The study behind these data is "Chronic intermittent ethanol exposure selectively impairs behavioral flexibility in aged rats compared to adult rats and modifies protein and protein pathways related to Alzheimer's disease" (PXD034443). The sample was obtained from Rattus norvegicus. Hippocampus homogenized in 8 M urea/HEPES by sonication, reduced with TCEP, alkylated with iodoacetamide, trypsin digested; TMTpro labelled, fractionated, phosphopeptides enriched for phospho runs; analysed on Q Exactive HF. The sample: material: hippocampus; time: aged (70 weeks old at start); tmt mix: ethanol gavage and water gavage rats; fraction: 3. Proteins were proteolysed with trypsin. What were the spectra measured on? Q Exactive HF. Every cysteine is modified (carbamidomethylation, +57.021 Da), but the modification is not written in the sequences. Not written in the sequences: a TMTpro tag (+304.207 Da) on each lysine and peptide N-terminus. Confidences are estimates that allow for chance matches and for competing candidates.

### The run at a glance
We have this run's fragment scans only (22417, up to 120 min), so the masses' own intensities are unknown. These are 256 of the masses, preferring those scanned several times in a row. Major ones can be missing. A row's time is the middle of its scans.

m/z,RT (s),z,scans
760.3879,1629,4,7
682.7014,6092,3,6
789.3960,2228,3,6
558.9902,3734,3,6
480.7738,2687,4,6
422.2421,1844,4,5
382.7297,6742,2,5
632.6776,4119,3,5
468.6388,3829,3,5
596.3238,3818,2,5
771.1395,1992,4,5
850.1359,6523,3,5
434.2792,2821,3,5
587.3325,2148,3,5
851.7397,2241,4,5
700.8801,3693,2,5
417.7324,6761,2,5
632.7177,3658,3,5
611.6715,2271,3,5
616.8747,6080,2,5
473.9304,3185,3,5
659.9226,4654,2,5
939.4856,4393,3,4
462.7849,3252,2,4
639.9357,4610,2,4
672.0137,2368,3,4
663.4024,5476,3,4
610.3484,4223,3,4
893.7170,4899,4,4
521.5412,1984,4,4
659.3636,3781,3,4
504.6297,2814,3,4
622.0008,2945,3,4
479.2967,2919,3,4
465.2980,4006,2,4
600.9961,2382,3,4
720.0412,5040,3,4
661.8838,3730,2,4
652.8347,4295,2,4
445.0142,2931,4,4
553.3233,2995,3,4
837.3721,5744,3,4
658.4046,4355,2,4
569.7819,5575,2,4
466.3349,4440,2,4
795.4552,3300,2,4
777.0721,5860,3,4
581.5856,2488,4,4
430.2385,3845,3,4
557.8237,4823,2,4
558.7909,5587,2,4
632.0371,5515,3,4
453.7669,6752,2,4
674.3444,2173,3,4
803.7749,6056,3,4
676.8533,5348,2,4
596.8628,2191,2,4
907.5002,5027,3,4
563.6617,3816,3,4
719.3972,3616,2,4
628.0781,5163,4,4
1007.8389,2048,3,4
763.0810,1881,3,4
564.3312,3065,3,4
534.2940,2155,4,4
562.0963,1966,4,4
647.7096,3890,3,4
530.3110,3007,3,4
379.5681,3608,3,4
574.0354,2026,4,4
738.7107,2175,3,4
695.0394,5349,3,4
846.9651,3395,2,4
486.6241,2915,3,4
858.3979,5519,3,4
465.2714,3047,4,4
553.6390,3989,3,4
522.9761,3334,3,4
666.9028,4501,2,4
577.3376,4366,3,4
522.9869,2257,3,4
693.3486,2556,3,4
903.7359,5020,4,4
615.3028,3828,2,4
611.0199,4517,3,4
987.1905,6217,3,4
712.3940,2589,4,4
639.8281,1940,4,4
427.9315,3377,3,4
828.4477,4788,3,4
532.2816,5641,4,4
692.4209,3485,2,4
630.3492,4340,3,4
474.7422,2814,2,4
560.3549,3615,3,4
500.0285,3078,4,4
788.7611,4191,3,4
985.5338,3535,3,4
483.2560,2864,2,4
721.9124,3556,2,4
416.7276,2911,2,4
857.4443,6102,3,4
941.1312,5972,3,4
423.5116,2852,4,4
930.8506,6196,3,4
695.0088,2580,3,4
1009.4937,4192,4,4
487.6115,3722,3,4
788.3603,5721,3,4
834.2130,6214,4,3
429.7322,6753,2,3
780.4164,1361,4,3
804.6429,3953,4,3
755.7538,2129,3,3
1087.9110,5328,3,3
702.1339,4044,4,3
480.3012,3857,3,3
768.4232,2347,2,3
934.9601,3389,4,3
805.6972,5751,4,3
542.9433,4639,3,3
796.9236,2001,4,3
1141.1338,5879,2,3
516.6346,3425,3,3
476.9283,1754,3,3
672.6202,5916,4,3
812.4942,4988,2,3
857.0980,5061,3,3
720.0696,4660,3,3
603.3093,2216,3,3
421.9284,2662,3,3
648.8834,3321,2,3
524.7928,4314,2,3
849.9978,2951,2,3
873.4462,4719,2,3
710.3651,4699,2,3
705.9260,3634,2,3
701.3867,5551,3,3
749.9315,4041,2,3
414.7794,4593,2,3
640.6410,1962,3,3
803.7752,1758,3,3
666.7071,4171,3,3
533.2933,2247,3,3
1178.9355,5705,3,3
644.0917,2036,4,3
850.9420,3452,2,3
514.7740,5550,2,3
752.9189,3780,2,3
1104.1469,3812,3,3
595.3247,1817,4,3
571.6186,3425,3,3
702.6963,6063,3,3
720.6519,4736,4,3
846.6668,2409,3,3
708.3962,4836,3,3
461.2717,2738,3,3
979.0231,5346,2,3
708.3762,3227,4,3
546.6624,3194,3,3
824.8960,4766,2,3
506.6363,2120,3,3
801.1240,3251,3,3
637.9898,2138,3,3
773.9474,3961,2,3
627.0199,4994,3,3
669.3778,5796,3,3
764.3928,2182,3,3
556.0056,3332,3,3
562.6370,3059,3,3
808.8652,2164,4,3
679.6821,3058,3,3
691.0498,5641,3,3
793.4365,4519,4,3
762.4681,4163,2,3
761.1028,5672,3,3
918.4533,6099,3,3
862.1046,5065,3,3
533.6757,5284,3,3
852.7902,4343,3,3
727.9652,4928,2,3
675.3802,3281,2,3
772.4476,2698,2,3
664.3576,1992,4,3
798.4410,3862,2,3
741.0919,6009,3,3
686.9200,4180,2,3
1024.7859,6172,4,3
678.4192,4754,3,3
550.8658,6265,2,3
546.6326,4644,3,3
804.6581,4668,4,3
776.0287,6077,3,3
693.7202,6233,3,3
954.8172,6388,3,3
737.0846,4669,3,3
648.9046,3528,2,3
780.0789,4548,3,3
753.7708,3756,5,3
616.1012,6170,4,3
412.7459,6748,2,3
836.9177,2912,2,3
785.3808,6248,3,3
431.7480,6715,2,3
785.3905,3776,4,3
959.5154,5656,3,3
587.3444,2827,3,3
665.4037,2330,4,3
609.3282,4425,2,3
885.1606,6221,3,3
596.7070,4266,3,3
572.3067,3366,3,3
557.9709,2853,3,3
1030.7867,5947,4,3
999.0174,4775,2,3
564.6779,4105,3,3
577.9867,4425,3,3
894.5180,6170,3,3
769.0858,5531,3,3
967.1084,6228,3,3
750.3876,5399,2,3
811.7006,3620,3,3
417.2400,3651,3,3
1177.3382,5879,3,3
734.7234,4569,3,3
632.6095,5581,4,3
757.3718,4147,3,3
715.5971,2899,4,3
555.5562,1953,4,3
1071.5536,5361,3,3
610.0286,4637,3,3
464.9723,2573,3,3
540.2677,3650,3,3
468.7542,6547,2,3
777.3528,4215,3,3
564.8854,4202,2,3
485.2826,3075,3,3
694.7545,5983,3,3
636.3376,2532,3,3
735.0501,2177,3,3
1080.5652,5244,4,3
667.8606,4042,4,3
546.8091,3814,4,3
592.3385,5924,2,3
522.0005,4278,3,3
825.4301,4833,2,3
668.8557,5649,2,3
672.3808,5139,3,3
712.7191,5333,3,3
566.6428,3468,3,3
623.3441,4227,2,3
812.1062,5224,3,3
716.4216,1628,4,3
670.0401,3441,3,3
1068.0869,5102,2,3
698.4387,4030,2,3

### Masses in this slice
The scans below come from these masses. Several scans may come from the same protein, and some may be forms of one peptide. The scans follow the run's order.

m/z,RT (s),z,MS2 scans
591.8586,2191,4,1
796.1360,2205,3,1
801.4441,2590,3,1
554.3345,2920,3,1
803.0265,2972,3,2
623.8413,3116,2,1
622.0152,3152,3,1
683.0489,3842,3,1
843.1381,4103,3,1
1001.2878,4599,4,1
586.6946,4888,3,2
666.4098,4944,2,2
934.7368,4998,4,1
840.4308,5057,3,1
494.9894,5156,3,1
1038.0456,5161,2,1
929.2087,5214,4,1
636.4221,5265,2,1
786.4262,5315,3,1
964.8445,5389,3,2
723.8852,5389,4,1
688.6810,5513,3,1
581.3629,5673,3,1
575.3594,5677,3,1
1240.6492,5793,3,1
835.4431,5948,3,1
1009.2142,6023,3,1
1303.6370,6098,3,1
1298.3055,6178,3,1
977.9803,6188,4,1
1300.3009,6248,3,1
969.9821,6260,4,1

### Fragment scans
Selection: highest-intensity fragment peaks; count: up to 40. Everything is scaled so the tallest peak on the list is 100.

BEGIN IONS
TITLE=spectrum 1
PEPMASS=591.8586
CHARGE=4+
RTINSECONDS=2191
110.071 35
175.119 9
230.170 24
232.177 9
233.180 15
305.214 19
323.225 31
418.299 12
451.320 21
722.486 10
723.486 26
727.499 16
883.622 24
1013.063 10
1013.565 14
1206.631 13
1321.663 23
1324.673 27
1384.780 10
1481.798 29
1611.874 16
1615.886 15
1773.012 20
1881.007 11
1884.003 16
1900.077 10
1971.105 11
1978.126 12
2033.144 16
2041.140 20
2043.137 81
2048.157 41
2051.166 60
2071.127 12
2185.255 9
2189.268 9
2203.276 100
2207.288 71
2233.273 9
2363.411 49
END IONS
Assignments: 305.214: whole tag, 418.299: b1+, 451.320: y1+, 883.622: y2+, 1481.798: b7+
Possible sequences:
- LKEEEEDKK (prob. 0.90)

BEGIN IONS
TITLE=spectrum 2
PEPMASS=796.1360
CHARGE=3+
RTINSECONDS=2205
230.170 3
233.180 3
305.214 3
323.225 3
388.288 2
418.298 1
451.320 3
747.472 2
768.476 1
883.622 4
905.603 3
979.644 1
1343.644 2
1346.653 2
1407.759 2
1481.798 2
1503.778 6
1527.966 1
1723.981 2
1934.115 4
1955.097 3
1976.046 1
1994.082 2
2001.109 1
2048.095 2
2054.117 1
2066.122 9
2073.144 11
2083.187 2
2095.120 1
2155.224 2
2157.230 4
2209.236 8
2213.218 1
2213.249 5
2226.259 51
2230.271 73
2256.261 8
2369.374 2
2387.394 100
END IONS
Assignments: 305.214: whole tag, 418.298: b1+, 451.320: y1+, 883.622: y2+, 979.644: b3+, 1407.759: y6+, 1503.778: b7+
Possible sequences:
- LKEEEEDKK and a sodium ion in place of a proton (+21.982 Da), position not fixed by the fragments (prob. 0.40)

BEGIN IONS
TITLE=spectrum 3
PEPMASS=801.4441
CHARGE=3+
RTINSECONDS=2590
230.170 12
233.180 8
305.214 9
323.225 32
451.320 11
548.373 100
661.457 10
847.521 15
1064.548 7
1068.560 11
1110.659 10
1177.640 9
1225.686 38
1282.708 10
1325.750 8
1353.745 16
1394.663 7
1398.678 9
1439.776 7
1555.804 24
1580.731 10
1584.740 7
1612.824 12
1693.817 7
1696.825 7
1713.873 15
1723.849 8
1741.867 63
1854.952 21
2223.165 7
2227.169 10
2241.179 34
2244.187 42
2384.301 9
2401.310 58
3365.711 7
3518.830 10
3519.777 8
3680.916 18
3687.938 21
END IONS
Assignments: 305.214: whole tag, 451.320: y1+, 548.373: y2+, 661.457: y3+, 847.521: y5+, 1110.659: b4+, 1177.640: y9+, 1225.686: b5+, 1282.708: b6+, 1325.750: a7+, 1353.745: b7+, 1555.804: b9+, 1612.824: b10+, 1713.873: a11+, 1723.849: b11-H2O+, 1741.867: b11+, 1854.952: b12+
Possible sequences:
- KNMQDGASDGEIPK (prob. 0.99)

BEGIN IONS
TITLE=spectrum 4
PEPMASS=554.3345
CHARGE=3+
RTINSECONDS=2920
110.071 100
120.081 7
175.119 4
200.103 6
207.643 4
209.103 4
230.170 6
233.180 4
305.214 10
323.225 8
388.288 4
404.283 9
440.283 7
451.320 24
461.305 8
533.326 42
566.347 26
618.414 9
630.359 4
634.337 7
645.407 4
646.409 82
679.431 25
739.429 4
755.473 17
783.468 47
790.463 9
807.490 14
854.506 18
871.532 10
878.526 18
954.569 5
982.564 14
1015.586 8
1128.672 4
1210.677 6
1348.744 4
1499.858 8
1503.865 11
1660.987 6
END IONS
Assignments: 110.071: imm H, 200.103: internal AQ, 209.103: internal HA, 305.214: whole tag, 404.283: b1+, 451.320: y1+, 533.326: b2+, 566.347: y2+, 618.414: a3+, 646.409: b3+, 679.431: y3+, 755.473: a4+, 783.468: b4+, 790.463: y4-NH3+, 807.490: y4+, 854.506: b5+, 878.526: y5+, 954.569: a6+, 982.564: b6+, 1015.586: y6+, 1128.672: y7+, 1210.677: b8+, 1660.987: precursor+
Possible sequences:
- VELHAQLDK (prob. 0.99)

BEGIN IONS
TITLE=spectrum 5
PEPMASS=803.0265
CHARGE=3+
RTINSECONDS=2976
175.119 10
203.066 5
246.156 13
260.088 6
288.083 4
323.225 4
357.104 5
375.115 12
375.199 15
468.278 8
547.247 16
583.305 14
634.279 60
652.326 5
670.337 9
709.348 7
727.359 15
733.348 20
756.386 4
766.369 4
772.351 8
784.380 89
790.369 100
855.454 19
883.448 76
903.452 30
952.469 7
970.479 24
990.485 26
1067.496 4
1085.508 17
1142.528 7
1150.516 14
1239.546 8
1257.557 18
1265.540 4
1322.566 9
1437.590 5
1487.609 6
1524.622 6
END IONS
Assignments: 175.119: y1+, 203.066: internal DS, 246.156: y2+, 260.088: internal DSG, 288.083: internal N[Deamidated]GD, 375.115: internal SN[Deamidated]GD, 375.199: y3+, 468.278: b1+, 547.247: y5+, 583.305: b2+, 634.279: y6+, 652.326: b3-H2O+, 670.337: b3+, 709.348: b4-H2O+, 727.359: b4+, 733.348: y7+, 756.386: a5+, 766.369: b5-H2O+, 772.351: y8-H2O+, 784.380: b5+, 790.369: y8+, 855.454: a6+, 883.448: b6+, 903.452: y9+, 952.469: b7-H2O+, 970.479: b7+, 990.485: y10+, 1067.496: b8-H2O+, 1085.508: b8+, 1142.528: b9+, 1150.516: y11+, 1239.546: b10-H2O+, 1257.557: b10+, 1265.540: y12+, 1322.566: y13+, 1437.590: y14+, 1524.622: y15+
Possible sequences:
- YDSGGVSN[Deamidated]GDCSLGVSGDEAR (prob. 0.99)

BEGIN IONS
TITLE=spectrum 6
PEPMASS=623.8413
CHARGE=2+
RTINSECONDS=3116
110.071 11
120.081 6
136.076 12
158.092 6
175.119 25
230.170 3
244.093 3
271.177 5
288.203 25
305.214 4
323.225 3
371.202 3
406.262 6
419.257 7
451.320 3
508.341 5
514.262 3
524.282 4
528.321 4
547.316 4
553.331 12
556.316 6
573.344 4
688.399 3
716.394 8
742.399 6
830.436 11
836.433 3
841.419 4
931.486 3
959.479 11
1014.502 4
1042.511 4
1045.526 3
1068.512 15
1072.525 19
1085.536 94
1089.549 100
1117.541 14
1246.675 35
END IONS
Assignments: 120.081: imm F, 136.076: imm Y, 158.092: y1-NH3+, 175.119: y1+, 271.177: y2-NH3+, 288.203: y2+, 305.214: whole tag, 406.262: b1+, 514.262: y4-NH3+, 553.331: b2+, 688.399: a3+, 716.394: b3+, 830.436: b4+, 841.419: y6+, 931.486: a5+, 959.479: b5+, 1246.675: precursor+
Possible sequences:
- TFYNELR (prob. 0.99)

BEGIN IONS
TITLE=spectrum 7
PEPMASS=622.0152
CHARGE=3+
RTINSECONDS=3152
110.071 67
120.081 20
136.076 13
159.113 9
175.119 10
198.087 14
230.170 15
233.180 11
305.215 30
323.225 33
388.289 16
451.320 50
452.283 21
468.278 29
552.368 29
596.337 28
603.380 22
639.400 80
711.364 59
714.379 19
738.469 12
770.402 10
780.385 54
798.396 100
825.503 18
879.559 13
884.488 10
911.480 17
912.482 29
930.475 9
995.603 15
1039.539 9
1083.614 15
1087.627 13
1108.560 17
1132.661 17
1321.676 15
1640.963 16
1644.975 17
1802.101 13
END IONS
Assignments: 136.076: imm Y, 305.215: whole tag, 451.320: y1+, 468.278: b1+, 552.368: y2+, 596.337: b2+, 639.400: y3+, 711.364: b3+, 738.469: y4+, 770.402: a4+, 780.385: b4-H2O+, 798.396: b4+, 825.503: y5+, 911.480: b5+, 1039.539: b6+, 1108.560: b7-H2O+
Possible sequences:
- YQDSLQSVSTK (prob. 0.99)

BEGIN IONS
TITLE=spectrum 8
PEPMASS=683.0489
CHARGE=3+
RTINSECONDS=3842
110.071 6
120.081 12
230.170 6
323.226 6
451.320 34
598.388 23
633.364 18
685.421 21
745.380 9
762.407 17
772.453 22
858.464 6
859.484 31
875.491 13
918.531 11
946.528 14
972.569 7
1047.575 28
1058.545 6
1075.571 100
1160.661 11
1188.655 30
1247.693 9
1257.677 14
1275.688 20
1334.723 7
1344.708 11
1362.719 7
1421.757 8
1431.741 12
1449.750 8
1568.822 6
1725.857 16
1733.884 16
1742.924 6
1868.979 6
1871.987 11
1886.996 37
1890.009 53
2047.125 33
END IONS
Assignments: 120.081: imm F, 451.320: y1+, 598.388: y2+, 633.364: b3+, 685.421: y3+, 745.380: b4-NH3+, 762.407: b4+, 772.453: y4+, 858.464: b5-NH3+, 859.484: y5+, 875.491: b5+, 918.531: a6+, 946.528: b6+, 972.569: y6+, 1047.575: a7+, 1058.545: b7-NH3+, 1075.571: b7+, 1160.661: a8+, 1188.655: b8+, 1247.693: a9+, 1257.677: b9-H2O+, 1275.688: b9+, 1334.723: a10+, 1344.708: b10-H2O+, 1362.719: b10+, 1421.757: a11+, 1431.741: b11-H2O+, 1449.750: b11+, 1568.822: y12-H2O+, 2047.125: precursor+
Possible sequences:
- RGDELAELSSSFK (prob. 0.99)

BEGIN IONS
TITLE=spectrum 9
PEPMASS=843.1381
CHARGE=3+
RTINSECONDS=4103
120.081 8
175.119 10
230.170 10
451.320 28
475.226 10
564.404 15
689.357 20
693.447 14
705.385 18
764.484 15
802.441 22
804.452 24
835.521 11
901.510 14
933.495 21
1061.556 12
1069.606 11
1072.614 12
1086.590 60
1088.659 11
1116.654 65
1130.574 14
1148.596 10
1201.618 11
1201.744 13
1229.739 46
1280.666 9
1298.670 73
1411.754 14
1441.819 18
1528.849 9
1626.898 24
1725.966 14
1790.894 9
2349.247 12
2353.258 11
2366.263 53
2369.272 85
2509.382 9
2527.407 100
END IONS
Assignments: 175.119: y1+, 475.226: y4+, 689.357: y6+, 802.441: y7+, 901.510: y8+, 1086.590: y10+, 1088.659: a4+, 1116.654: b4+, 1201.618: y11+, 1201.744: a5+, 1229.739: b5+, 1280.666: y12-H2O+, 1298.670: y12+, 1411.754: y13+, 1441.819: b7+, 1626.898: b9+, 1725.966: b10+, 1790.894: y16+, 2527.407: precursor+
Possible sequences:
- KSYELPDGQVITIGNER (prob. 0.99)

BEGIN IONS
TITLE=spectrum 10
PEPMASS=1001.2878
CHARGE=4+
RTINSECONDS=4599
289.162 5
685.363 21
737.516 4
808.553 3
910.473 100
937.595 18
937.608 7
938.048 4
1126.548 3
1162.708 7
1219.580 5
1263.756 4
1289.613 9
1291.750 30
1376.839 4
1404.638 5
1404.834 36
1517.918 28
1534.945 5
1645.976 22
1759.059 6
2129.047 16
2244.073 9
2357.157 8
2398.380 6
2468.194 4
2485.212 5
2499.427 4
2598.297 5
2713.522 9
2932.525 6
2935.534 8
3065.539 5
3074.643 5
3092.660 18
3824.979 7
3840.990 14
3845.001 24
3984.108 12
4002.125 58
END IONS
Assignments: no assignments
Possible sequences: unassigned

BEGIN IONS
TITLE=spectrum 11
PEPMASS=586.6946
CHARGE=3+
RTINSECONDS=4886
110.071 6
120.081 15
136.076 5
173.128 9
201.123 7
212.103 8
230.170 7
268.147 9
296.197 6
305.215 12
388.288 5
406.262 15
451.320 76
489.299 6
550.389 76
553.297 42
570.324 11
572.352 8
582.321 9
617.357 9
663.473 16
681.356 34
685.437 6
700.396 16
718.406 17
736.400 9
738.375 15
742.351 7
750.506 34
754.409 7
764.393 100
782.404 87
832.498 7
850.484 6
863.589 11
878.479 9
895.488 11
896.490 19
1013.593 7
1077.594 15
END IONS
Assignments: 173.128: internal LS-CO, 201.123: internal LS, 305.215: whole tag, 406.262: b1+, 451.320: y1+, 489.299: b2-CH4SO+, 550.389: y2+, 553.297: b2+, 617.357: b3-CH4SO+, 663.473: y3+, 681.356: b3+, 718.406: b4-CH4SO+, 750.506: y4+, 754.409: a4+, 764.393: b4-H2O+, 782.404: b4+, 863.589: y5+, 895.488: b5+, 1077.594: b7-H2O+
Possible sequences:
- TM[Oxidation]QTLLSLVK (prob. 0.99)

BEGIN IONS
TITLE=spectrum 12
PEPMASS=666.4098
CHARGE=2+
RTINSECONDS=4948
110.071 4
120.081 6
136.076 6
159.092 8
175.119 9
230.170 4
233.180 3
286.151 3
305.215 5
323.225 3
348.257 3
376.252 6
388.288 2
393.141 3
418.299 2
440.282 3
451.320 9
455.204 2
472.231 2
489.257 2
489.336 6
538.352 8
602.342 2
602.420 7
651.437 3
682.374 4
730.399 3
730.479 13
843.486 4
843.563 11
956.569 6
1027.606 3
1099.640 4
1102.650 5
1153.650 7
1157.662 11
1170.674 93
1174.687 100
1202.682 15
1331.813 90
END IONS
Assignments: 159.092: imm W, 175.119: y1+, 286.151: y2-NH3+, 305.215: whole tag, 348.257: a1+, 376.252: b1+, 472.231: y3-NH3+, 489.257: y3+, 489.336: b2+, 602.342: y4+, 602.420: b3+, 730.399: y5+, 730.479: b4+, 843.486: y6+, 843.563: b5+, 956.569: y7+, 1331.813: precursor+
Possible sequences:
- ALLQLWQR (prob. 0.99)

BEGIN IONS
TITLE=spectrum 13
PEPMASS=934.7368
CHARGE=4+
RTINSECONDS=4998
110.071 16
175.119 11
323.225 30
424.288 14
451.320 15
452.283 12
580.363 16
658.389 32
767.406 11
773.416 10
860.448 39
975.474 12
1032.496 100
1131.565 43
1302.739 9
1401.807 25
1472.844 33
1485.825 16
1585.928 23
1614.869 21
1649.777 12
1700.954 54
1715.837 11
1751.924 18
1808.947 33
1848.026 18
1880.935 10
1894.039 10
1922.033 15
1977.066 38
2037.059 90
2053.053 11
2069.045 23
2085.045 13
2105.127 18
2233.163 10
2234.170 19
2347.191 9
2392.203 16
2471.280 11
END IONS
Assignments: 451.320: y1+, 580.363: y2+, 1302.739: b5+, 1401.807: b6+, 1472.844: b7+, 1585.928: b8+, 1700.954: b9+, 1848.026: b10+, 1977.066: b11+, 2105.127: b12+, 2234.170: b13+
Possible sequences:
- EKLCYVALDFEQEM[Oxidation]ATAASSSSLEK (prob. 0.90)

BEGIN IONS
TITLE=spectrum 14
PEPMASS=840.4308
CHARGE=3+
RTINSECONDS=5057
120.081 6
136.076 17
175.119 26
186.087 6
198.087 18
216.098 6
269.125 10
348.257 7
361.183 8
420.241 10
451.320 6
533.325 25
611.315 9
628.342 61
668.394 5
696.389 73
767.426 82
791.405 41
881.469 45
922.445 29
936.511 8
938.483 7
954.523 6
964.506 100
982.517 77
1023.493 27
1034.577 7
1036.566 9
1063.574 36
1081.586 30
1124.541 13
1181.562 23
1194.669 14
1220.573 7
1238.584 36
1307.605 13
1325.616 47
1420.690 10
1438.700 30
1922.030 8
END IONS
Assignments: 136.076: imm Y, 175.119: y1+, 186.087: internal AN, 198.087: internal NT-H2O, 216.098: internal NT, 361.183: y3+, 420.241: b1+, 533.325: b2+, 611.315: y6-NH3+, 628.342: y6+, 668.394: a3+, 696.389: b3+, 767.426: b4+, 791.405: y7+, 881.469: b5+, 922.445: y8+, 954.523: a6+, 964.506: b6-H2O+, 982.517: b6+, 1023.493: y9+, 1063.574: b7-H2O+, 1081.586: b7+, 1124.541: y10+, 1181.562: y11+, 1194.669: b8+, 1220.573: y12-H2O+, 1238.584: y12+, 1307.605: y13-H2O+, 1325.616: y13+, 1420.690: y14-H2O+, 1438.700: y14+
Possible sequences:
- DLYANTVLSGGTTMYPGIADR (prob. 0.99)

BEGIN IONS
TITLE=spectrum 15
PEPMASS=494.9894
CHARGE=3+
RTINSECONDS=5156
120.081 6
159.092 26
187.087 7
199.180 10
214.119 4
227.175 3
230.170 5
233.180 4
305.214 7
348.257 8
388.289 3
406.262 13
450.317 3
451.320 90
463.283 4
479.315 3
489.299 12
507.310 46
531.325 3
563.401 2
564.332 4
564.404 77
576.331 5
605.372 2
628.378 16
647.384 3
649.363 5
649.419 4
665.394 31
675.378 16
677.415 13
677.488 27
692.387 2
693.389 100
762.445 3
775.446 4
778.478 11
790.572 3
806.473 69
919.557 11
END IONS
Assignments: 159.092: imm W, 199.180: internal LL-CO, 227.175: internal LL, 305.214: whole tag, 406.262: b1+, 451.320: y1+, 479.315: a2+, 489.299: b2-H2O+, 507.310: b2+, 564.404: y2+, 665.394: a3+, 675.378: b3-H2O+, 677.488: y3+, 693.389: b3+, 778.478: a4+, 790.572: y4+, 806.473: b4+, 919.557: b5+
Possible sequences:
- TTWLLLK (prob. 0.99)

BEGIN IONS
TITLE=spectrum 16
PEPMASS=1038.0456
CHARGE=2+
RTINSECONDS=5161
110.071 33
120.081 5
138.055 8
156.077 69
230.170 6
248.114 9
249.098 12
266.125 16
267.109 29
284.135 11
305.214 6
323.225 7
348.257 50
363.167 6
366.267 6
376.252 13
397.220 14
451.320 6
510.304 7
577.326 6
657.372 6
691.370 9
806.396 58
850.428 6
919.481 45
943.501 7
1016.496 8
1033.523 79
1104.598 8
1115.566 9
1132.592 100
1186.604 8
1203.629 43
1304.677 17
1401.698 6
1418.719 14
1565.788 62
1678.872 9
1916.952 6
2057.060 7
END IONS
Assignments: 110.071: imm H, 120.081: imm F, 156.077: y1+, 266.125: y2-H2O+, 267.109: y2-NH3+, 284.135: y2+, 305.214: whole tag, 348.257: a1+, 363.167: internal TNF, 376.252: b1+, 397.220: y3+, 510.304: y4+, 577.326: b3+, 657.372: y5+, 691.370: b4+, 806.396: b5+, 850.428: y15++, 919.481: b6+, 943.501: y8+, 1016.496: b7-NH3+, 1033.523: b7+, 1104.598: a8+, 1115.566: b8-NH3+, 1132.592: b8+, 1186.604: b9-NH3+, 1203.629: b9+, 1304.677: b10+, 1401.698: b11-NH3+, 1418.719: b11+, 1565.788: b12+, 1678.872: b13+
Possible sequences:
- ASNNDLNVATNFLLQH (prob. 0.99)

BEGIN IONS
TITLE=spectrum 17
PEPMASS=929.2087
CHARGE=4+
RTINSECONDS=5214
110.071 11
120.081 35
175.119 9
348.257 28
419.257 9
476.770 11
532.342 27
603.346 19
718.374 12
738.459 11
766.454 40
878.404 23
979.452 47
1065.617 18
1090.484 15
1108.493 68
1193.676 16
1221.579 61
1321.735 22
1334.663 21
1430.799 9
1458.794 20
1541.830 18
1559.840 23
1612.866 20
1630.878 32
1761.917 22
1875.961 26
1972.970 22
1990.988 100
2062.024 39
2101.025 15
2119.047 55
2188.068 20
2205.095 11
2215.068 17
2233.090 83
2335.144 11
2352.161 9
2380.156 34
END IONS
Assignments: 110.071: imm H, 120.081: imm F, 175.119: y1+, 419.257: b1+, 476.770: b5++, 532.342: b2+, 603.346: y5+, 718.374: y6+, 738.459: a4+, 766.454: b4+, 878.404: y7+, 979.452: y8+, 1065.617: b6+, 1090.484: y9-H2O+, 1108.493: y9+, 1193.676: b7+, 1221.579: y10+, 1321.735: b8+, 1334.663: y11+, 1430.799: a9+, 1458.794: b9+, 1541.830: b10-H2O+, 1559.840: b10+, 1612.866: b11-H2O+, 1630.878: b11+, 1761.917: b12+, 1875.961: b13+, 1972.970: b14-H2O+, 1990.988: b14+, 2062.024: b15+, 2101.025: b16-H2O+, 2119.047: b16+, 2205.095: a17+, 2215.068: b17-H2O+, 2233.090: b17+, 2352.161: a18+, 2380.156: b18+
Possible sequences:
- NLPHWIQQHTAMNDAGNFLIETCDEIVSR (prob. 0.99)

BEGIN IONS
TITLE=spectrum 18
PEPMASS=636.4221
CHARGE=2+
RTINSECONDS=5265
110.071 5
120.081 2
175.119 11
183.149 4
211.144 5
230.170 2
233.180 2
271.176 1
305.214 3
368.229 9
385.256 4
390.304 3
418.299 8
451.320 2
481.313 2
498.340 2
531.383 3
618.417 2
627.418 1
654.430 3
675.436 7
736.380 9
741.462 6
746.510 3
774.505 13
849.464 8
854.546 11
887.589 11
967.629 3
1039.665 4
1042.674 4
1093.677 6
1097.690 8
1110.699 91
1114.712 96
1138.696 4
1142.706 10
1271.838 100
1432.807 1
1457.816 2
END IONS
Assignments: 175.119: y1+, 271.176: y2-NH3+, 305.214: whole tag, 368.229: y3-NH3+, 385.256: y3+, 390.304: a1+, 418.299: b1+, 481.313: y4-NH3+, 498.340: y4+, 531.383: b2+, 618.417: b3+, 627.418: precursor-H2O++, 654.430: y6+, 675.436: b4+, 741.462: y7+, 746.510: a5+, 774.505: b5+, 854.546: y8+, 887.589: b6+, 1271.838: precursor+
Possible sequences:
- LLSGVLPLR (prob. 0.99)

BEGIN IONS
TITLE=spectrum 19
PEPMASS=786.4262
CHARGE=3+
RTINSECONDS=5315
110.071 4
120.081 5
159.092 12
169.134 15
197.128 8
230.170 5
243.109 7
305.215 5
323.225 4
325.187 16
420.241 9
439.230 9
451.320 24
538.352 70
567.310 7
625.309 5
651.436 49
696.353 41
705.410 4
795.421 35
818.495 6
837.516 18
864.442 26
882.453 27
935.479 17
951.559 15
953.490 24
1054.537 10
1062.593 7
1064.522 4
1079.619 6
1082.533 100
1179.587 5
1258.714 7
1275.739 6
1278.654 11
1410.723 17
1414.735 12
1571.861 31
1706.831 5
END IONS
Assignments: 120.081: imm F, 159.092: imm W, 169.134: internal PV-CO, 197.128: internal PV, 243.109: internal QN, 305.215: whole tag, 325.187: internal PVQ, 420.241: b1+, 439.230: internal PVQN, 451.320: y1+, 538.352: y2+, 567.310: b2+, 625.309: internal PVQNW, 651.436: y3+, 696.353: b3+, 795.421: b4+, 837.516: y4+, 864.442: b5-H2O+, 882.453: b5+, 935.479: b6-H2O+, 951.559: y5+, 953.490: b6+, 1054.537: a7+, 1062.593: y6-NH3+, 1064.522: b7-H2O+, 1079.619: y6+, 1082.533: b7+, 1179.587: b8+, 1258.714: y8-NH3+, 1275.739: y8+, 1278.654: b9+, 1706.831: b12+
Possible sequences:
- DFEVSAEPVQNWLSK (prob. 0.99)

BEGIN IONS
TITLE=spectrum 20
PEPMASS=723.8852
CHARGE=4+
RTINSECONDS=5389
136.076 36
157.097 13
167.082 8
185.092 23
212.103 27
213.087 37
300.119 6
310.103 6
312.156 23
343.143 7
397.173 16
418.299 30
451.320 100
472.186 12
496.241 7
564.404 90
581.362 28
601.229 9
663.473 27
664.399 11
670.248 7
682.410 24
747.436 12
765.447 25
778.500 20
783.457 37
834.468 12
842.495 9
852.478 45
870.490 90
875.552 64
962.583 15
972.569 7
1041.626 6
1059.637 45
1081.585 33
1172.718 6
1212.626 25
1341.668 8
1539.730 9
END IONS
Assignments: 136.076: imm Y, 157.097: internal SP-CO, 167.082: internal SP-H2O, 185.092: internal SP, 212.103: internal PN, 213.087: internal PD, 300.119: internal SPD, 312.156: internal PDV, 343.143: internal PNM, 397.173: internal PSPD, 418.299: b1+, 451.320: y1+, 472.186: internal PNME, 496.241: internal PSPDV, 564.404: y2+, 581.362: b2+, 601.229: internal PNMEE, 663.473: y3+, 664.399: b3-H2O+, 682.410: b3+, 765.447: b4-H2O+, 778.500: y4+, 783.457: b4+, 842.495: a5+, 852.478: b5-H2O+, 870.490: b5+, 875.552: y5+, 962.583: y6+, 1041.626: y7-H2O+, 1059.637: y7+, 1081.585: b7+, 1172.718: y8+, 1212.626: b8+, 1341.668: b9+, 1539.730: b11-H2O+
Possible sequences:
- LYTTSPNMEESYLPSPDVLK (prob. 0.99)

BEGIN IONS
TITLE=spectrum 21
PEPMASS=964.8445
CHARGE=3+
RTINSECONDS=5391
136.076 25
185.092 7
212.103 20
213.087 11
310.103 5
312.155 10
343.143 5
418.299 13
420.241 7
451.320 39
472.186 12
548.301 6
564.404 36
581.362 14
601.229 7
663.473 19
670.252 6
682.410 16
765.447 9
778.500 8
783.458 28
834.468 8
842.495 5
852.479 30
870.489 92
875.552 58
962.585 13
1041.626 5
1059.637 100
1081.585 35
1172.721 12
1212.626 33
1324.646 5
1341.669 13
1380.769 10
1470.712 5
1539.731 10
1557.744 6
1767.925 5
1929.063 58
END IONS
Same neutral mass as scan 20, in a different charge state and at about the same time. Shared peaks include that scan's y1+, y2+, y3+, y4+, y5+, y6+, y7+ and y8+.
Assignments: 136.076: imm Y, 185.092: internal SP, 212.103: internal PN, 213.087: internal PD, 312.155: internal PDV, 343.143: internal PNM, 418.299: b1+, 451.320: y1+, 472.186: internal PNME, 564.404: y2+, 581.362: b2+, 601.229: internal PNMEE, 663.473: y3+, 682.410: b3+, 765.447: b4-H2O+, 778.500: y4+, 783.458: b4+, 842.495: a5+, 852.479: b5-H2O+, 870.489: b5+, 875.552: y5+, 962.585: y6+, 1041.626: y7-H2O+, 1059.637: y7+, 1081.585: b7+, 1172.721: y8+, 1212.626: b8+, 1324.646: b9-NH3+, 1341.669: b9+, 1470.712: b10+, 1539.731: b11-H2O+, 1557.744: b11+
Possible sequences:
- LYTTSPNMEESYLPSPDVLK (prob. 0.99)

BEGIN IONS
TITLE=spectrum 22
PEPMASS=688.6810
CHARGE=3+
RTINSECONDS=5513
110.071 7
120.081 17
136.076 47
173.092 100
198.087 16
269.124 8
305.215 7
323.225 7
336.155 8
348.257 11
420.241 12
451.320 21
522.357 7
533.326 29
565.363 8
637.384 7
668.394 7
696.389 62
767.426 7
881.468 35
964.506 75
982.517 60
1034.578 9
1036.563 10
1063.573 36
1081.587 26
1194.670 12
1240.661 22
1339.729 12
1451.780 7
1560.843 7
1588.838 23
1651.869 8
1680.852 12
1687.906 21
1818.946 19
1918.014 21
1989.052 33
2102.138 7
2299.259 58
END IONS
Compared with scan 14, the neutral mass is about 455.25 Da lighter. Shared peaks include scan 14's b1+, b2+, b3+, b4+, b5+, b6+, b7+ and b8+. Moved by the same mass: scan 14's y6+ to 173.092 (y2+ here), y7+ to 336.155 (y3+ here).
Assignments: 136.076: imm Y, 173.092: y2+, 305.215: whole tag, 336.155: y3+, 420.241: b1+, 533.326: b2+, 668.394: a3+, 696.389: b3+, 767.426: b4+, 881.468: b5+, 964.506: b6-H2O+, 982.517: b6+, 1063.573: b7-H2O+, 1081.587: b7+, 1194.670: b8+
Possible sequences:
- DLYANTVLSGGTTMYPG (prob. 0.99)

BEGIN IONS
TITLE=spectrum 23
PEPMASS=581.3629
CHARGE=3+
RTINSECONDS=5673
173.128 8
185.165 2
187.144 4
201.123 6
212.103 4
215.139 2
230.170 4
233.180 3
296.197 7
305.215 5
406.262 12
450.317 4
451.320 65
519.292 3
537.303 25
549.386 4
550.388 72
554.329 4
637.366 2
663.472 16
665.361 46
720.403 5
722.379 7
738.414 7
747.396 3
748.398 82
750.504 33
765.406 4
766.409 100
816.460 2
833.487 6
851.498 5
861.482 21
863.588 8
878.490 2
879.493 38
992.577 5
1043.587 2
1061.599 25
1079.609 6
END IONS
Compared with scan 11, the neutral mass is about 16.00 Da lighter. The peaks in common include scan 11's b1+, y1+, y2+, y3+, y4+ and y5+. Moved by the same mass: scan 11's b2+ to 537.303, b3+ to 665.361, b4+ to 766.409, b5+ to 879.493.
Assignments: 173.128: internal LS-CO, 187.144: internal TL-CO, 201.123: internal LS, 215.139: internal TL, 305.215: whole tag, 406.262: b1+, 451.320: y1+, 519.292: b2-H2O+, 537.303: b2+, 550.388: y2+, 637.366: a3+, 663.472: y3+, 665.361: b3+, 738.414: a4+, 748.398: b4-H2O+, 750.504: y4+, 766.409: b4+, 851.498: a5+, 861.482: b5-H2O+, 863.588: y5+, 879.493: b5+, 992.577: b6+, 1061.599: b7-H2O+, 1079.609: b7+
Possible sequences:
- TMQTLLSLVK (prob. 0.99)

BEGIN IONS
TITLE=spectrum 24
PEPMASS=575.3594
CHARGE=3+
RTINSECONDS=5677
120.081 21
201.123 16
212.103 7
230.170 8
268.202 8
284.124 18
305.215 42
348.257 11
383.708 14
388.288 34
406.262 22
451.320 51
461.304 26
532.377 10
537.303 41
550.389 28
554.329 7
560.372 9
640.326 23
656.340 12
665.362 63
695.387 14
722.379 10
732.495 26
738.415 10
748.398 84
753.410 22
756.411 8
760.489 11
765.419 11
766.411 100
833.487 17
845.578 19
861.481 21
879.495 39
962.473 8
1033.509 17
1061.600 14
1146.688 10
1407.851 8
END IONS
Compared with scan 23, this peptide measures about 18.01 Da lighter. Shared peaks include scan 23's b1+, b2+, b3+, b4+, b5+, y1+ and y2+. Moved by the same mass: scan 23's b7+ to 1061.600, y4+ to 732.495, y5+ to 845.578.
Assignments: 305.215: whole tag, 406.262: b1+, 451.320: y1+, 532.377: y2-H2O+, 537.303: b2+, 550.389: y2+, 665.362: b3+, 732.495: y4+, 738.415: a4+, 748.398: b4-H2O+, 766.411: b4+, 845.578: y5+, 861.481: b5-H2O+, 879.495: b5+, 1061.600: b7+
Possible sequences:
- TMQTLLS[Dehydrated]LVK (prob. 0.90)

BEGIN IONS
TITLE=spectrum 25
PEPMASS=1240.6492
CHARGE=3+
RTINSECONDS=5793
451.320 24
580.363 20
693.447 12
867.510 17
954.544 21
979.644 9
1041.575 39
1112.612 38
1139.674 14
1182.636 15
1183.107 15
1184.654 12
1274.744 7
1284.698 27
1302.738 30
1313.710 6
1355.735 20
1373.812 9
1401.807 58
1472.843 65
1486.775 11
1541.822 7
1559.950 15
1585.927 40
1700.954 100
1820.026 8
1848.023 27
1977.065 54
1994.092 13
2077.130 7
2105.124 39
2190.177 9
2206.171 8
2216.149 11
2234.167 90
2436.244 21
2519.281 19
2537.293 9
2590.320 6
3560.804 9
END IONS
Against scan 13, this peptide measures about 15.99 Da lighter. Shared peaks include scan 13's b8+, b9+, b10+, b11+, b12+, b13+, y1+ and y2+.
Assignments: 451.320: y1+, 580.363: y2+, 693.447: y3+, 867.510: y5+, 954.544: y6+, 979.644: b3+, 1041.575: y7+, 1112.612: y8+, 1139.674: b4+, 1183.107: b14++, 1274.744: a5+, 1284.698: y10+, 1302.738: b5+, 1355.735: y11+, 1373.812: a6+, 1401.807: b6+, 1472.843: b7+, 1486.775: y12+, 1585.927: b8+, 1700.954: b9+, 1820.026: a10+, 1848.023: b10+, 1977.065: b11+, 2077.130: a12+, 2105.124: b12+, 2206.171: a13+, 2216.149: b13-H2O+, 2234.167: b13+, 2436.244: b15+, 2519.281: b16-H2O+, 2537.293: b16+, 2590.320: b17-H2O+
Possible sequences:
- EKLCYVALDFEQEMATAASSSSLEK (prob. 0.99)

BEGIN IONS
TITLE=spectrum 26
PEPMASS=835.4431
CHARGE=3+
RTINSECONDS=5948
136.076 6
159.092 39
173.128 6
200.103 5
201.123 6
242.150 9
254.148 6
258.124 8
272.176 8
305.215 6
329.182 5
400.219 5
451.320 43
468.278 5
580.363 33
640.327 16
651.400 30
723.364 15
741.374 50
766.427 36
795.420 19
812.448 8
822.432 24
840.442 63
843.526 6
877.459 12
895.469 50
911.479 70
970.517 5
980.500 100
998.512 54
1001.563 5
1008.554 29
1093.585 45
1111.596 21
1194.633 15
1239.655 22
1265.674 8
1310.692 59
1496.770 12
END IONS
Assignments: 136.076: imm Y, 159.092: imm W, 173.128: internal TV-CO, 200.103: internal QA, 201.123: internal TV, 242.150: internal LQ, 258.124: internal AW, 305.215: whole tag, 329.182: internal SLQ, 400.219: internal ASLQ, 451.320: y1+, 468.278: b1+, 580.363: y2+, 640.327: b3+, 651.400: y3+, 723.364: b4-H2O+, 741.374: b4+, 766.427: y4+, 812.448: a5+, 822.432: b5-H2O+, 840.442: b5+, 877.459: y5-H2O+, 895.469: y5+, 911.479: b6+, 970.517: a7+, 980.500: b7-H2O+, 998.512: b7+, 1008.554: y6+, 1093.585: b8-H2O+, 1111.596: b8+, 1194.633: y7+, 1239.655: b9+, 1265.674: y8+, 1310.692: b10+, 1496.770: b11+
Possible sequences:
- YGDTVASLQAWLEDAEK (prob. 0.99)

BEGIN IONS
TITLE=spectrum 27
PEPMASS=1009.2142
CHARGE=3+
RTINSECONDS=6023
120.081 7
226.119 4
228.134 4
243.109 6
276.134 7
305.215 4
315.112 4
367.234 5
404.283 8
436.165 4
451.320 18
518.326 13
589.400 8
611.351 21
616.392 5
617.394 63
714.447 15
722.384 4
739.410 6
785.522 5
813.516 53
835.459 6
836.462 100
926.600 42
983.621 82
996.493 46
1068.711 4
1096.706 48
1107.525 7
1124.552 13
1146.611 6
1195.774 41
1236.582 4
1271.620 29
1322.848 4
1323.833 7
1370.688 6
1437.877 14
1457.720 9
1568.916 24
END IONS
Assignments: 120.081: imm F, 226.119: internal PQ, 228.134: internal VQ, 243.109: internal QN, 276.134: internal FQ, 305.215: whole tag, 367.234: internal PVLG, 404.283: b1+, 436.165: internal FQC, 451.320: y1+, 518.326: b2+, 589.400: a3+, 611.351: y2+, 617.394: b3+, 714.447: b4+, 722.384: y3-NH3+, 739.410: y3+, 785.522: a5+, 813.516: b5+, 836.462: y4+, 926.600: b6+, 983.621: b7+, 996.493: y5+, 1068.711: a8+, 1096.706: b8+, 1107.525: y6-NH3+, 1124.552: y6+, 1195.774: b9+, 1271.620: y7+, 1323.833: b10+, 1370.688: y8+, 1437.877: b11+, 1457.720: y9+, 1568.916: b12+
Possible sequences:
- VNVPVLGLVQNMSVFQCPQCK (prob. 0.99)

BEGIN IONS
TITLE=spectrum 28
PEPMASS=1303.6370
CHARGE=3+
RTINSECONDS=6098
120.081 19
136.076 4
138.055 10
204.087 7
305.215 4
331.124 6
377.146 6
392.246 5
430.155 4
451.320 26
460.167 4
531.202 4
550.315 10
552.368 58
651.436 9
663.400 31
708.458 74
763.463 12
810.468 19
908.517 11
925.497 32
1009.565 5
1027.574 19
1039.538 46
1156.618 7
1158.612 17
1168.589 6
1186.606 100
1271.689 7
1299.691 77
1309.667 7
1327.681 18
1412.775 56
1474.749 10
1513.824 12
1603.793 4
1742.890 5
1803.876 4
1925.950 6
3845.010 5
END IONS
Assignments: 120.081: imm F, 136.076: imm Y, 305.215: whole tag, 331.124: internal TND, 377.146: internal FDN, 392.246: b1+, 430.155: internal NDEA, 451.320: y1+, 460.167: internal TNDE, 550.315: b3+, 552.368: y2+, 651.436: y3+, 663.400: b4+, 708.458: y4+, 810.468: b5+, 908.517: y5-H2O+, 925.497: b6+, 1009.565: y6-H2O+, 1027.574: y6+, 1039.538: b7+, 1156.618: y7+, 1158.612: a8+, 1168.589: b8-H2O+, 1186.606: b8+, 1271.689: a9+, 1299.691: b9+, 1309.667: y9-H2O+, 1327.681: y9+, 1412.775: b10+, 1474.749: y10+, 1513.824: b11+, 1603.793: y11+, 1742.890: b13+, 1803.876: y13+, 1925.950: b15-NH3+
Possible sequences:
- SGTIFDNFLITNDEAYAEEFGNETW[Dioxidation]GVTK (prob. 0.90)

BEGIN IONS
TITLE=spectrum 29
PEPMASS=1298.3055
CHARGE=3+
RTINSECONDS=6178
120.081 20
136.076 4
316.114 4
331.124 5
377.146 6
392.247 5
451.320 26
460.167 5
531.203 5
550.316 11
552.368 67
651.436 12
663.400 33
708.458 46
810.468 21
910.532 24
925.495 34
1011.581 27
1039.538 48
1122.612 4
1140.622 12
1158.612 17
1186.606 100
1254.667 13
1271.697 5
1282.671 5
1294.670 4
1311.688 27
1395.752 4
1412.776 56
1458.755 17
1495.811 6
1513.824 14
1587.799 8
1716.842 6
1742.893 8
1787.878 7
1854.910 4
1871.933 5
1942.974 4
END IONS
Compared with scan 28, the neutral mass is about 15.99 Da lighter. Recurring here: scan 28's b8+, b10+, b11+, b13+, y1+, y2+, y3+ and y4+. Moved by the same mass: that scan's y6+ to 1011.581, y7+ to 1140.622, y9+ to 1311.688, y10+ to 1458.755, y11+ to 1587.799.
Assignments: 120.081: imm F, 136.076: imm Y, 316.114: internal DEA, 331.124: internal TND, 377.146: internal FDN, 392.247: b1+, 451.320: y1+, 460.167: internal TNDE, 550.316: b3+, 552.368: y2+, 651.436: y3+, 663.400: b4+, 708.458: y4+, 810.468: b5+, 910.532: y5+, 925.495: b6+, 1011.581: y6+, 1039.538: b7+, 1122.612: y7-H2O+, 1140.622: y7+, 1158.612: a8+, 1186.606: b8+, 1254.667: y8+, 1282.671: b9-NH3+, 1294.670: y9-NH3+, 1311.688: y9+, 1395.752: b10-NH3+, 1412.776: b10+, 1458.755: y10+, 1495.811: b11-H2O+, 1513.824: b11+, 1587.799: y11+, 1716.842: y12+, 1742.893: b13+, 1787.878: y13+, 1854.910: b14-NH3+, 1871.933: b14+, 1942.974: b15+
Possible sequences:
- SGTIFDNFLITNDEAYAEEFGNETW[Oxidation]GVTK (prob. 0.90)

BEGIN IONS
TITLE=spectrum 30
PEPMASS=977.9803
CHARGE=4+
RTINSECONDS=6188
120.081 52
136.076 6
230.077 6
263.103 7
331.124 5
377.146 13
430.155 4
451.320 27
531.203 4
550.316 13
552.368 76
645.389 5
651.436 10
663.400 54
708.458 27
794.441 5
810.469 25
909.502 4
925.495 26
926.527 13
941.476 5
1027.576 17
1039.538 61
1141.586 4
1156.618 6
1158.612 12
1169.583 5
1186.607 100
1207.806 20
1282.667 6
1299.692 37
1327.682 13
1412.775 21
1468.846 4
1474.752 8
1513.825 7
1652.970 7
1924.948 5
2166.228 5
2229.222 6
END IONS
The same neutral mass as scan 28, in a different charge state. Recurring here: that scan's y1+, y2+, y3+, y4+, y6+, y7+, y9+ and y10+.
Assignments: 120.081: imm F, 136.076: imm Y, 230.077: internal DN, 263.103: internal FD, 331.124: internal TND, 377.146: internal FDN, 430.155: internal NDEA, 451.320: y1+, 550.316: b3+, 552.368: y2+, 645.389: b4-H2O+, 651.436: y3+, 663.400: b4+, 708.458: y4+, 810.469: b5+, 909.502: y5-NH3+, 925.495: b6+, 926.527: y5+, 1027.576: y6+, 1039.538: b7+, 1156.618: y7+, 1158.612: a8+, 1169.583: b8-NH3+, 1186.607: b8+, 1282.667: b9-NH3+, 1299.692: b9+, 1327.682: y9+, 1412.775: b10+, 1474.752: y10+, 1513.825: b11+, 1924.948: b15-H2O+
Possible sequences:
- SGTIFDNFLITNDEAYAEEFGNETW[Dioxidation]GVTK (prob. 0.90)

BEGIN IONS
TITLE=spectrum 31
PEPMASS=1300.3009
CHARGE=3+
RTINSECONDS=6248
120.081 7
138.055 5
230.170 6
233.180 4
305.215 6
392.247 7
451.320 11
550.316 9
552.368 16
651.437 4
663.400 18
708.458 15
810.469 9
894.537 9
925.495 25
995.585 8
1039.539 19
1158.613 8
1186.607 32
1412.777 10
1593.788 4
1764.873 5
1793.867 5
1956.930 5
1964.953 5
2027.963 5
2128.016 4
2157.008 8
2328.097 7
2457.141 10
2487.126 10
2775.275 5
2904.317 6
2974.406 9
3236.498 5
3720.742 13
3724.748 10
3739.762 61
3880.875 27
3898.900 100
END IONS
Against scan 29, the neutral mass is about 5.99 Da heavier. Shared peaks include that scan's b6+, b7+, b8+, b10+, y1+, y2+, y3+ and y4+.
Assignments: 120.081: imm F, 305.215: whole tag, 392.247: b1+, 451.320: y1+, 550.316: b3+, 552.368: y2+, 651.437: y3+, 663.400: b4+, 708.458: y4+, 810.469: b5+, 894.537: y5+, 925.495: b6+, 995.585: y6+, 1039.539: b7+, 1158.613: a8+, 1186.607: b8+, 1412.777: b10+, 1964.953: b15+, 2128.016: b16+, 2157.008: y16+, 2328.097: b18+, 2457.141: b19+, 2487.126: y19+, 2775.275: b22+, 2904.317: b23+, 2974.406: y23+, 3236.498: y25+, 3898.900: precursor+
Possible sequences:
- SGTIFDNFLITNDEAYAEEFGNETWGVTK, carrying a sodium ion in place of a proton (+21.982 Da) at an undetermined site (prob. 0.90)

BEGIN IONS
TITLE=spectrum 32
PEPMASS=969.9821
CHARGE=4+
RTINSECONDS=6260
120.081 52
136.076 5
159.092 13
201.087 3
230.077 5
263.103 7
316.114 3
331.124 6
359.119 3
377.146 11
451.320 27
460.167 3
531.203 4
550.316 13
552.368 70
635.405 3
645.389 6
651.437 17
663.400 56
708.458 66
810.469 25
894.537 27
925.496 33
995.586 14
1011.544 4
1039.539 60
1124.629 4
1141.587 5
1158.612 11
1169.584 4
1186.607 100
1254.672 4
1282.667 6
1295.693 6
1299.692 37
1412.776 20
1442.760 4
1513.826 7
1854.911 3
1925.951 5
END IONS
Against scan 29, this peptide measures about 16.00 Da lighter. Recurring here: scan 29's b7+, b8+, b10+, b11+, y1+, y2+, y3+ and y4+. Moved by the same mass: scan 29's y5+ to 894.537, y6+ to 995.586, y7+ to 1124.629, y9+ to 1295.693, y10+ to 1442.760.
Assignments: 120.081: imm F, 136.076: imm Y, 159.092: imm W, 201.087: internal EA, 230.077: internal DN, 263.103: internal FD, 316.114: internal DEA, 331.124: internal TND, 359.119: internal NDE, 377.146: internal FDN, 451.320: y1+, 460.167: internal TNDE, 550.316: b3+, 552.368: y2+, 635.405: a4+, 645.389: b4-H2O+, 651.437: y3+, 663.400: b4+, 708.458: y4+, 810.469: b5+, 894.537: y5+, 925.496: b6+, 995.586: y6+, 1011.544: a7+, 1039.539: b7+, 1124.629: y7+, 1158.612: a8+, 1169.584: b8-NH3+, 1186.607: b8+, 1282.667: b9-NH3+, 1295.693: y9+, 1299.692: b9+, 1412.776: b10+, 1442.760: y10+, 1513.826: b11+, 1854.911: b14-NH3+, 1925.951: b15-NH3+
Possible sequences:
- SGTIFDNFLITNDEAYAEEFGNETWGVTK (prob. 0.99)

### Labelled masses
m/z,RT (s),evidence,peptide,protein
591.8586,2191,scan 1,LKEEEEDKK,Calr
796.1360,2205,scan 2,"LKEEEEDKK, carrying a sodium ion in place of a proton (+21.982 Da) at an undetermined site (only a guess)","Calr, if the peptide is right"
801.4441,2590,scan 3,KNMQDGASDGEIPK,Katnal1
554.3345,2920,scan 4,VELHAQLDK,Syne1
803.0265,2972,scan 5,YDSGGVSN[Deamidated]GDCSLGVSGDEAR,Plcl2
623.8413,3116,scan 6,TFYNELR,Actb (or a close relative)
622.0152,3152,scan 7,YQDSLQSVSTK,Syne1
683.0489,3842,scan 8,RGDELAELSSSFK,Syne1
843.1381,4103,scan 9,KSYELPDGQVITIGNER,Actb (or a close relative)
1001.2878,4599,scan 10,unknown,-
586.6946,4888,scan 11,TM[Oxidation]QTLLSLVK,Hprt1
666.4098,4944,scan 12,ALLQLWQR,Syne1
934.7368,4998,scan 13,EKLCYVALDFEQEM[Oxidation]ATAASSSSLEK,Actb (or a close relative)
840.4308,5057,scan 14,DLYANTVLSGGTTMYPGIADR,Actb (or a close relative)
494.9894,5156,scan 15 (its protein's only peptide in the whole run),TTWLLLK,Ablim2 (rests on one peptide)
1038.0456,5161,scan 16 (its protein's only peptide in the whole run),ASNNDLNVATNFLLQH,Ubac2 (rests on one peptide)
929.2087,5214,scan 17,NLPHWIQQHTAMNDAGNFLIETCDEIVSR,Syne1
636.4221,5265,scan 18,LLSGVLPLR,Syne1
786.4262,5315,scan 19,DFEVSAEPVQNWLSK,Syne1
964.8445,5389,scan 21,LYTTSPNMEESYLPSPDVLK,Plcl2
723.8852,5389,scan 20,LYTTSPNMEESYLPSPDVLK,Plcl2
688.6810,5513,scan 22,DLYANTVLSGGTTMYPG,Actb (or a close relative)
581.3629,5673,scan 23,TMQTLLSLVK,Hprt1
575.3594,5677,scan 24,TMQTLLS[Dehydrated]LVK,Hprt1
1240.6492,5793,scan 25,EKLCYVALDFEQEMATAASSSSLEK,Actb (or a close relative)
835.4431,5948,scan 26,YGDTVASLQAWLEDAEK,Syne1
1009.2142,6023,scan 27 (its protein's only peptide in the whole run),VNVPVLGLVQNMSVFQCPQCK,Nubpl (rests on one peptide)
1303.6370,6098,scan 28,SGTIFDNFLITNDEAYAEEFGNETW[Dioxidation]GVTK,Calr
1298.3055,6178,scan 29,SGTIFDNFLITNDEAYAEEFGNETW[Oxidation]GVTK,Calr
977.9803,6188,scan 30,SGTIFDNFLITNDEAYAEEFGNETW[Dioxidation]GVTK,Calr
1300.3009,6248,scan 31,SGTIFDNFLITNDEAYAEEFGNETWGVTK with a sodium ion in place of a proton (+21.982 Da) (unlocalised),Calr
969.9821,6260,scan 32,SGTIFDNFLITNDEAYAEEFGNETWGVTK,Calr

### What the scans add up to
- Scans 1, 28, 29, 30, 31 and 32: 2 peptides of Calreticulin (Calr, P18418). These scans cover residues 323-351 and 367-375 of its 416 residues. Scan 2 may belong here too.
- Scans 4, 7, 8, 12, 17, 18, 19 and 26: 8 peptides of Spectrin repeat containing nuclear envelope protein 1 (Syne1, A0ABK0LEP2). These scans cover residues 608-624, 639-667, 1193-1205, 3165-3179, 4584-4592, 5971-5981, 6335-6343 and 7239-7246 of its 8820 residues.
- Scans 5, 20 and 21: 2 peptides of Phosphoinositide phospholipase C (Plcl2, F1M324). These scans cover residues 50-70 and 544-563 of its 1128 residues.
- Scans 6, 9, 13, 14, 22 and 25: 5 peptides of Actin, cytoplasmic 1 (Actb, P60711). These scans cover residues 89-95, 214-254 and 292-312 of its 375 residues. Each could also come from a close relative.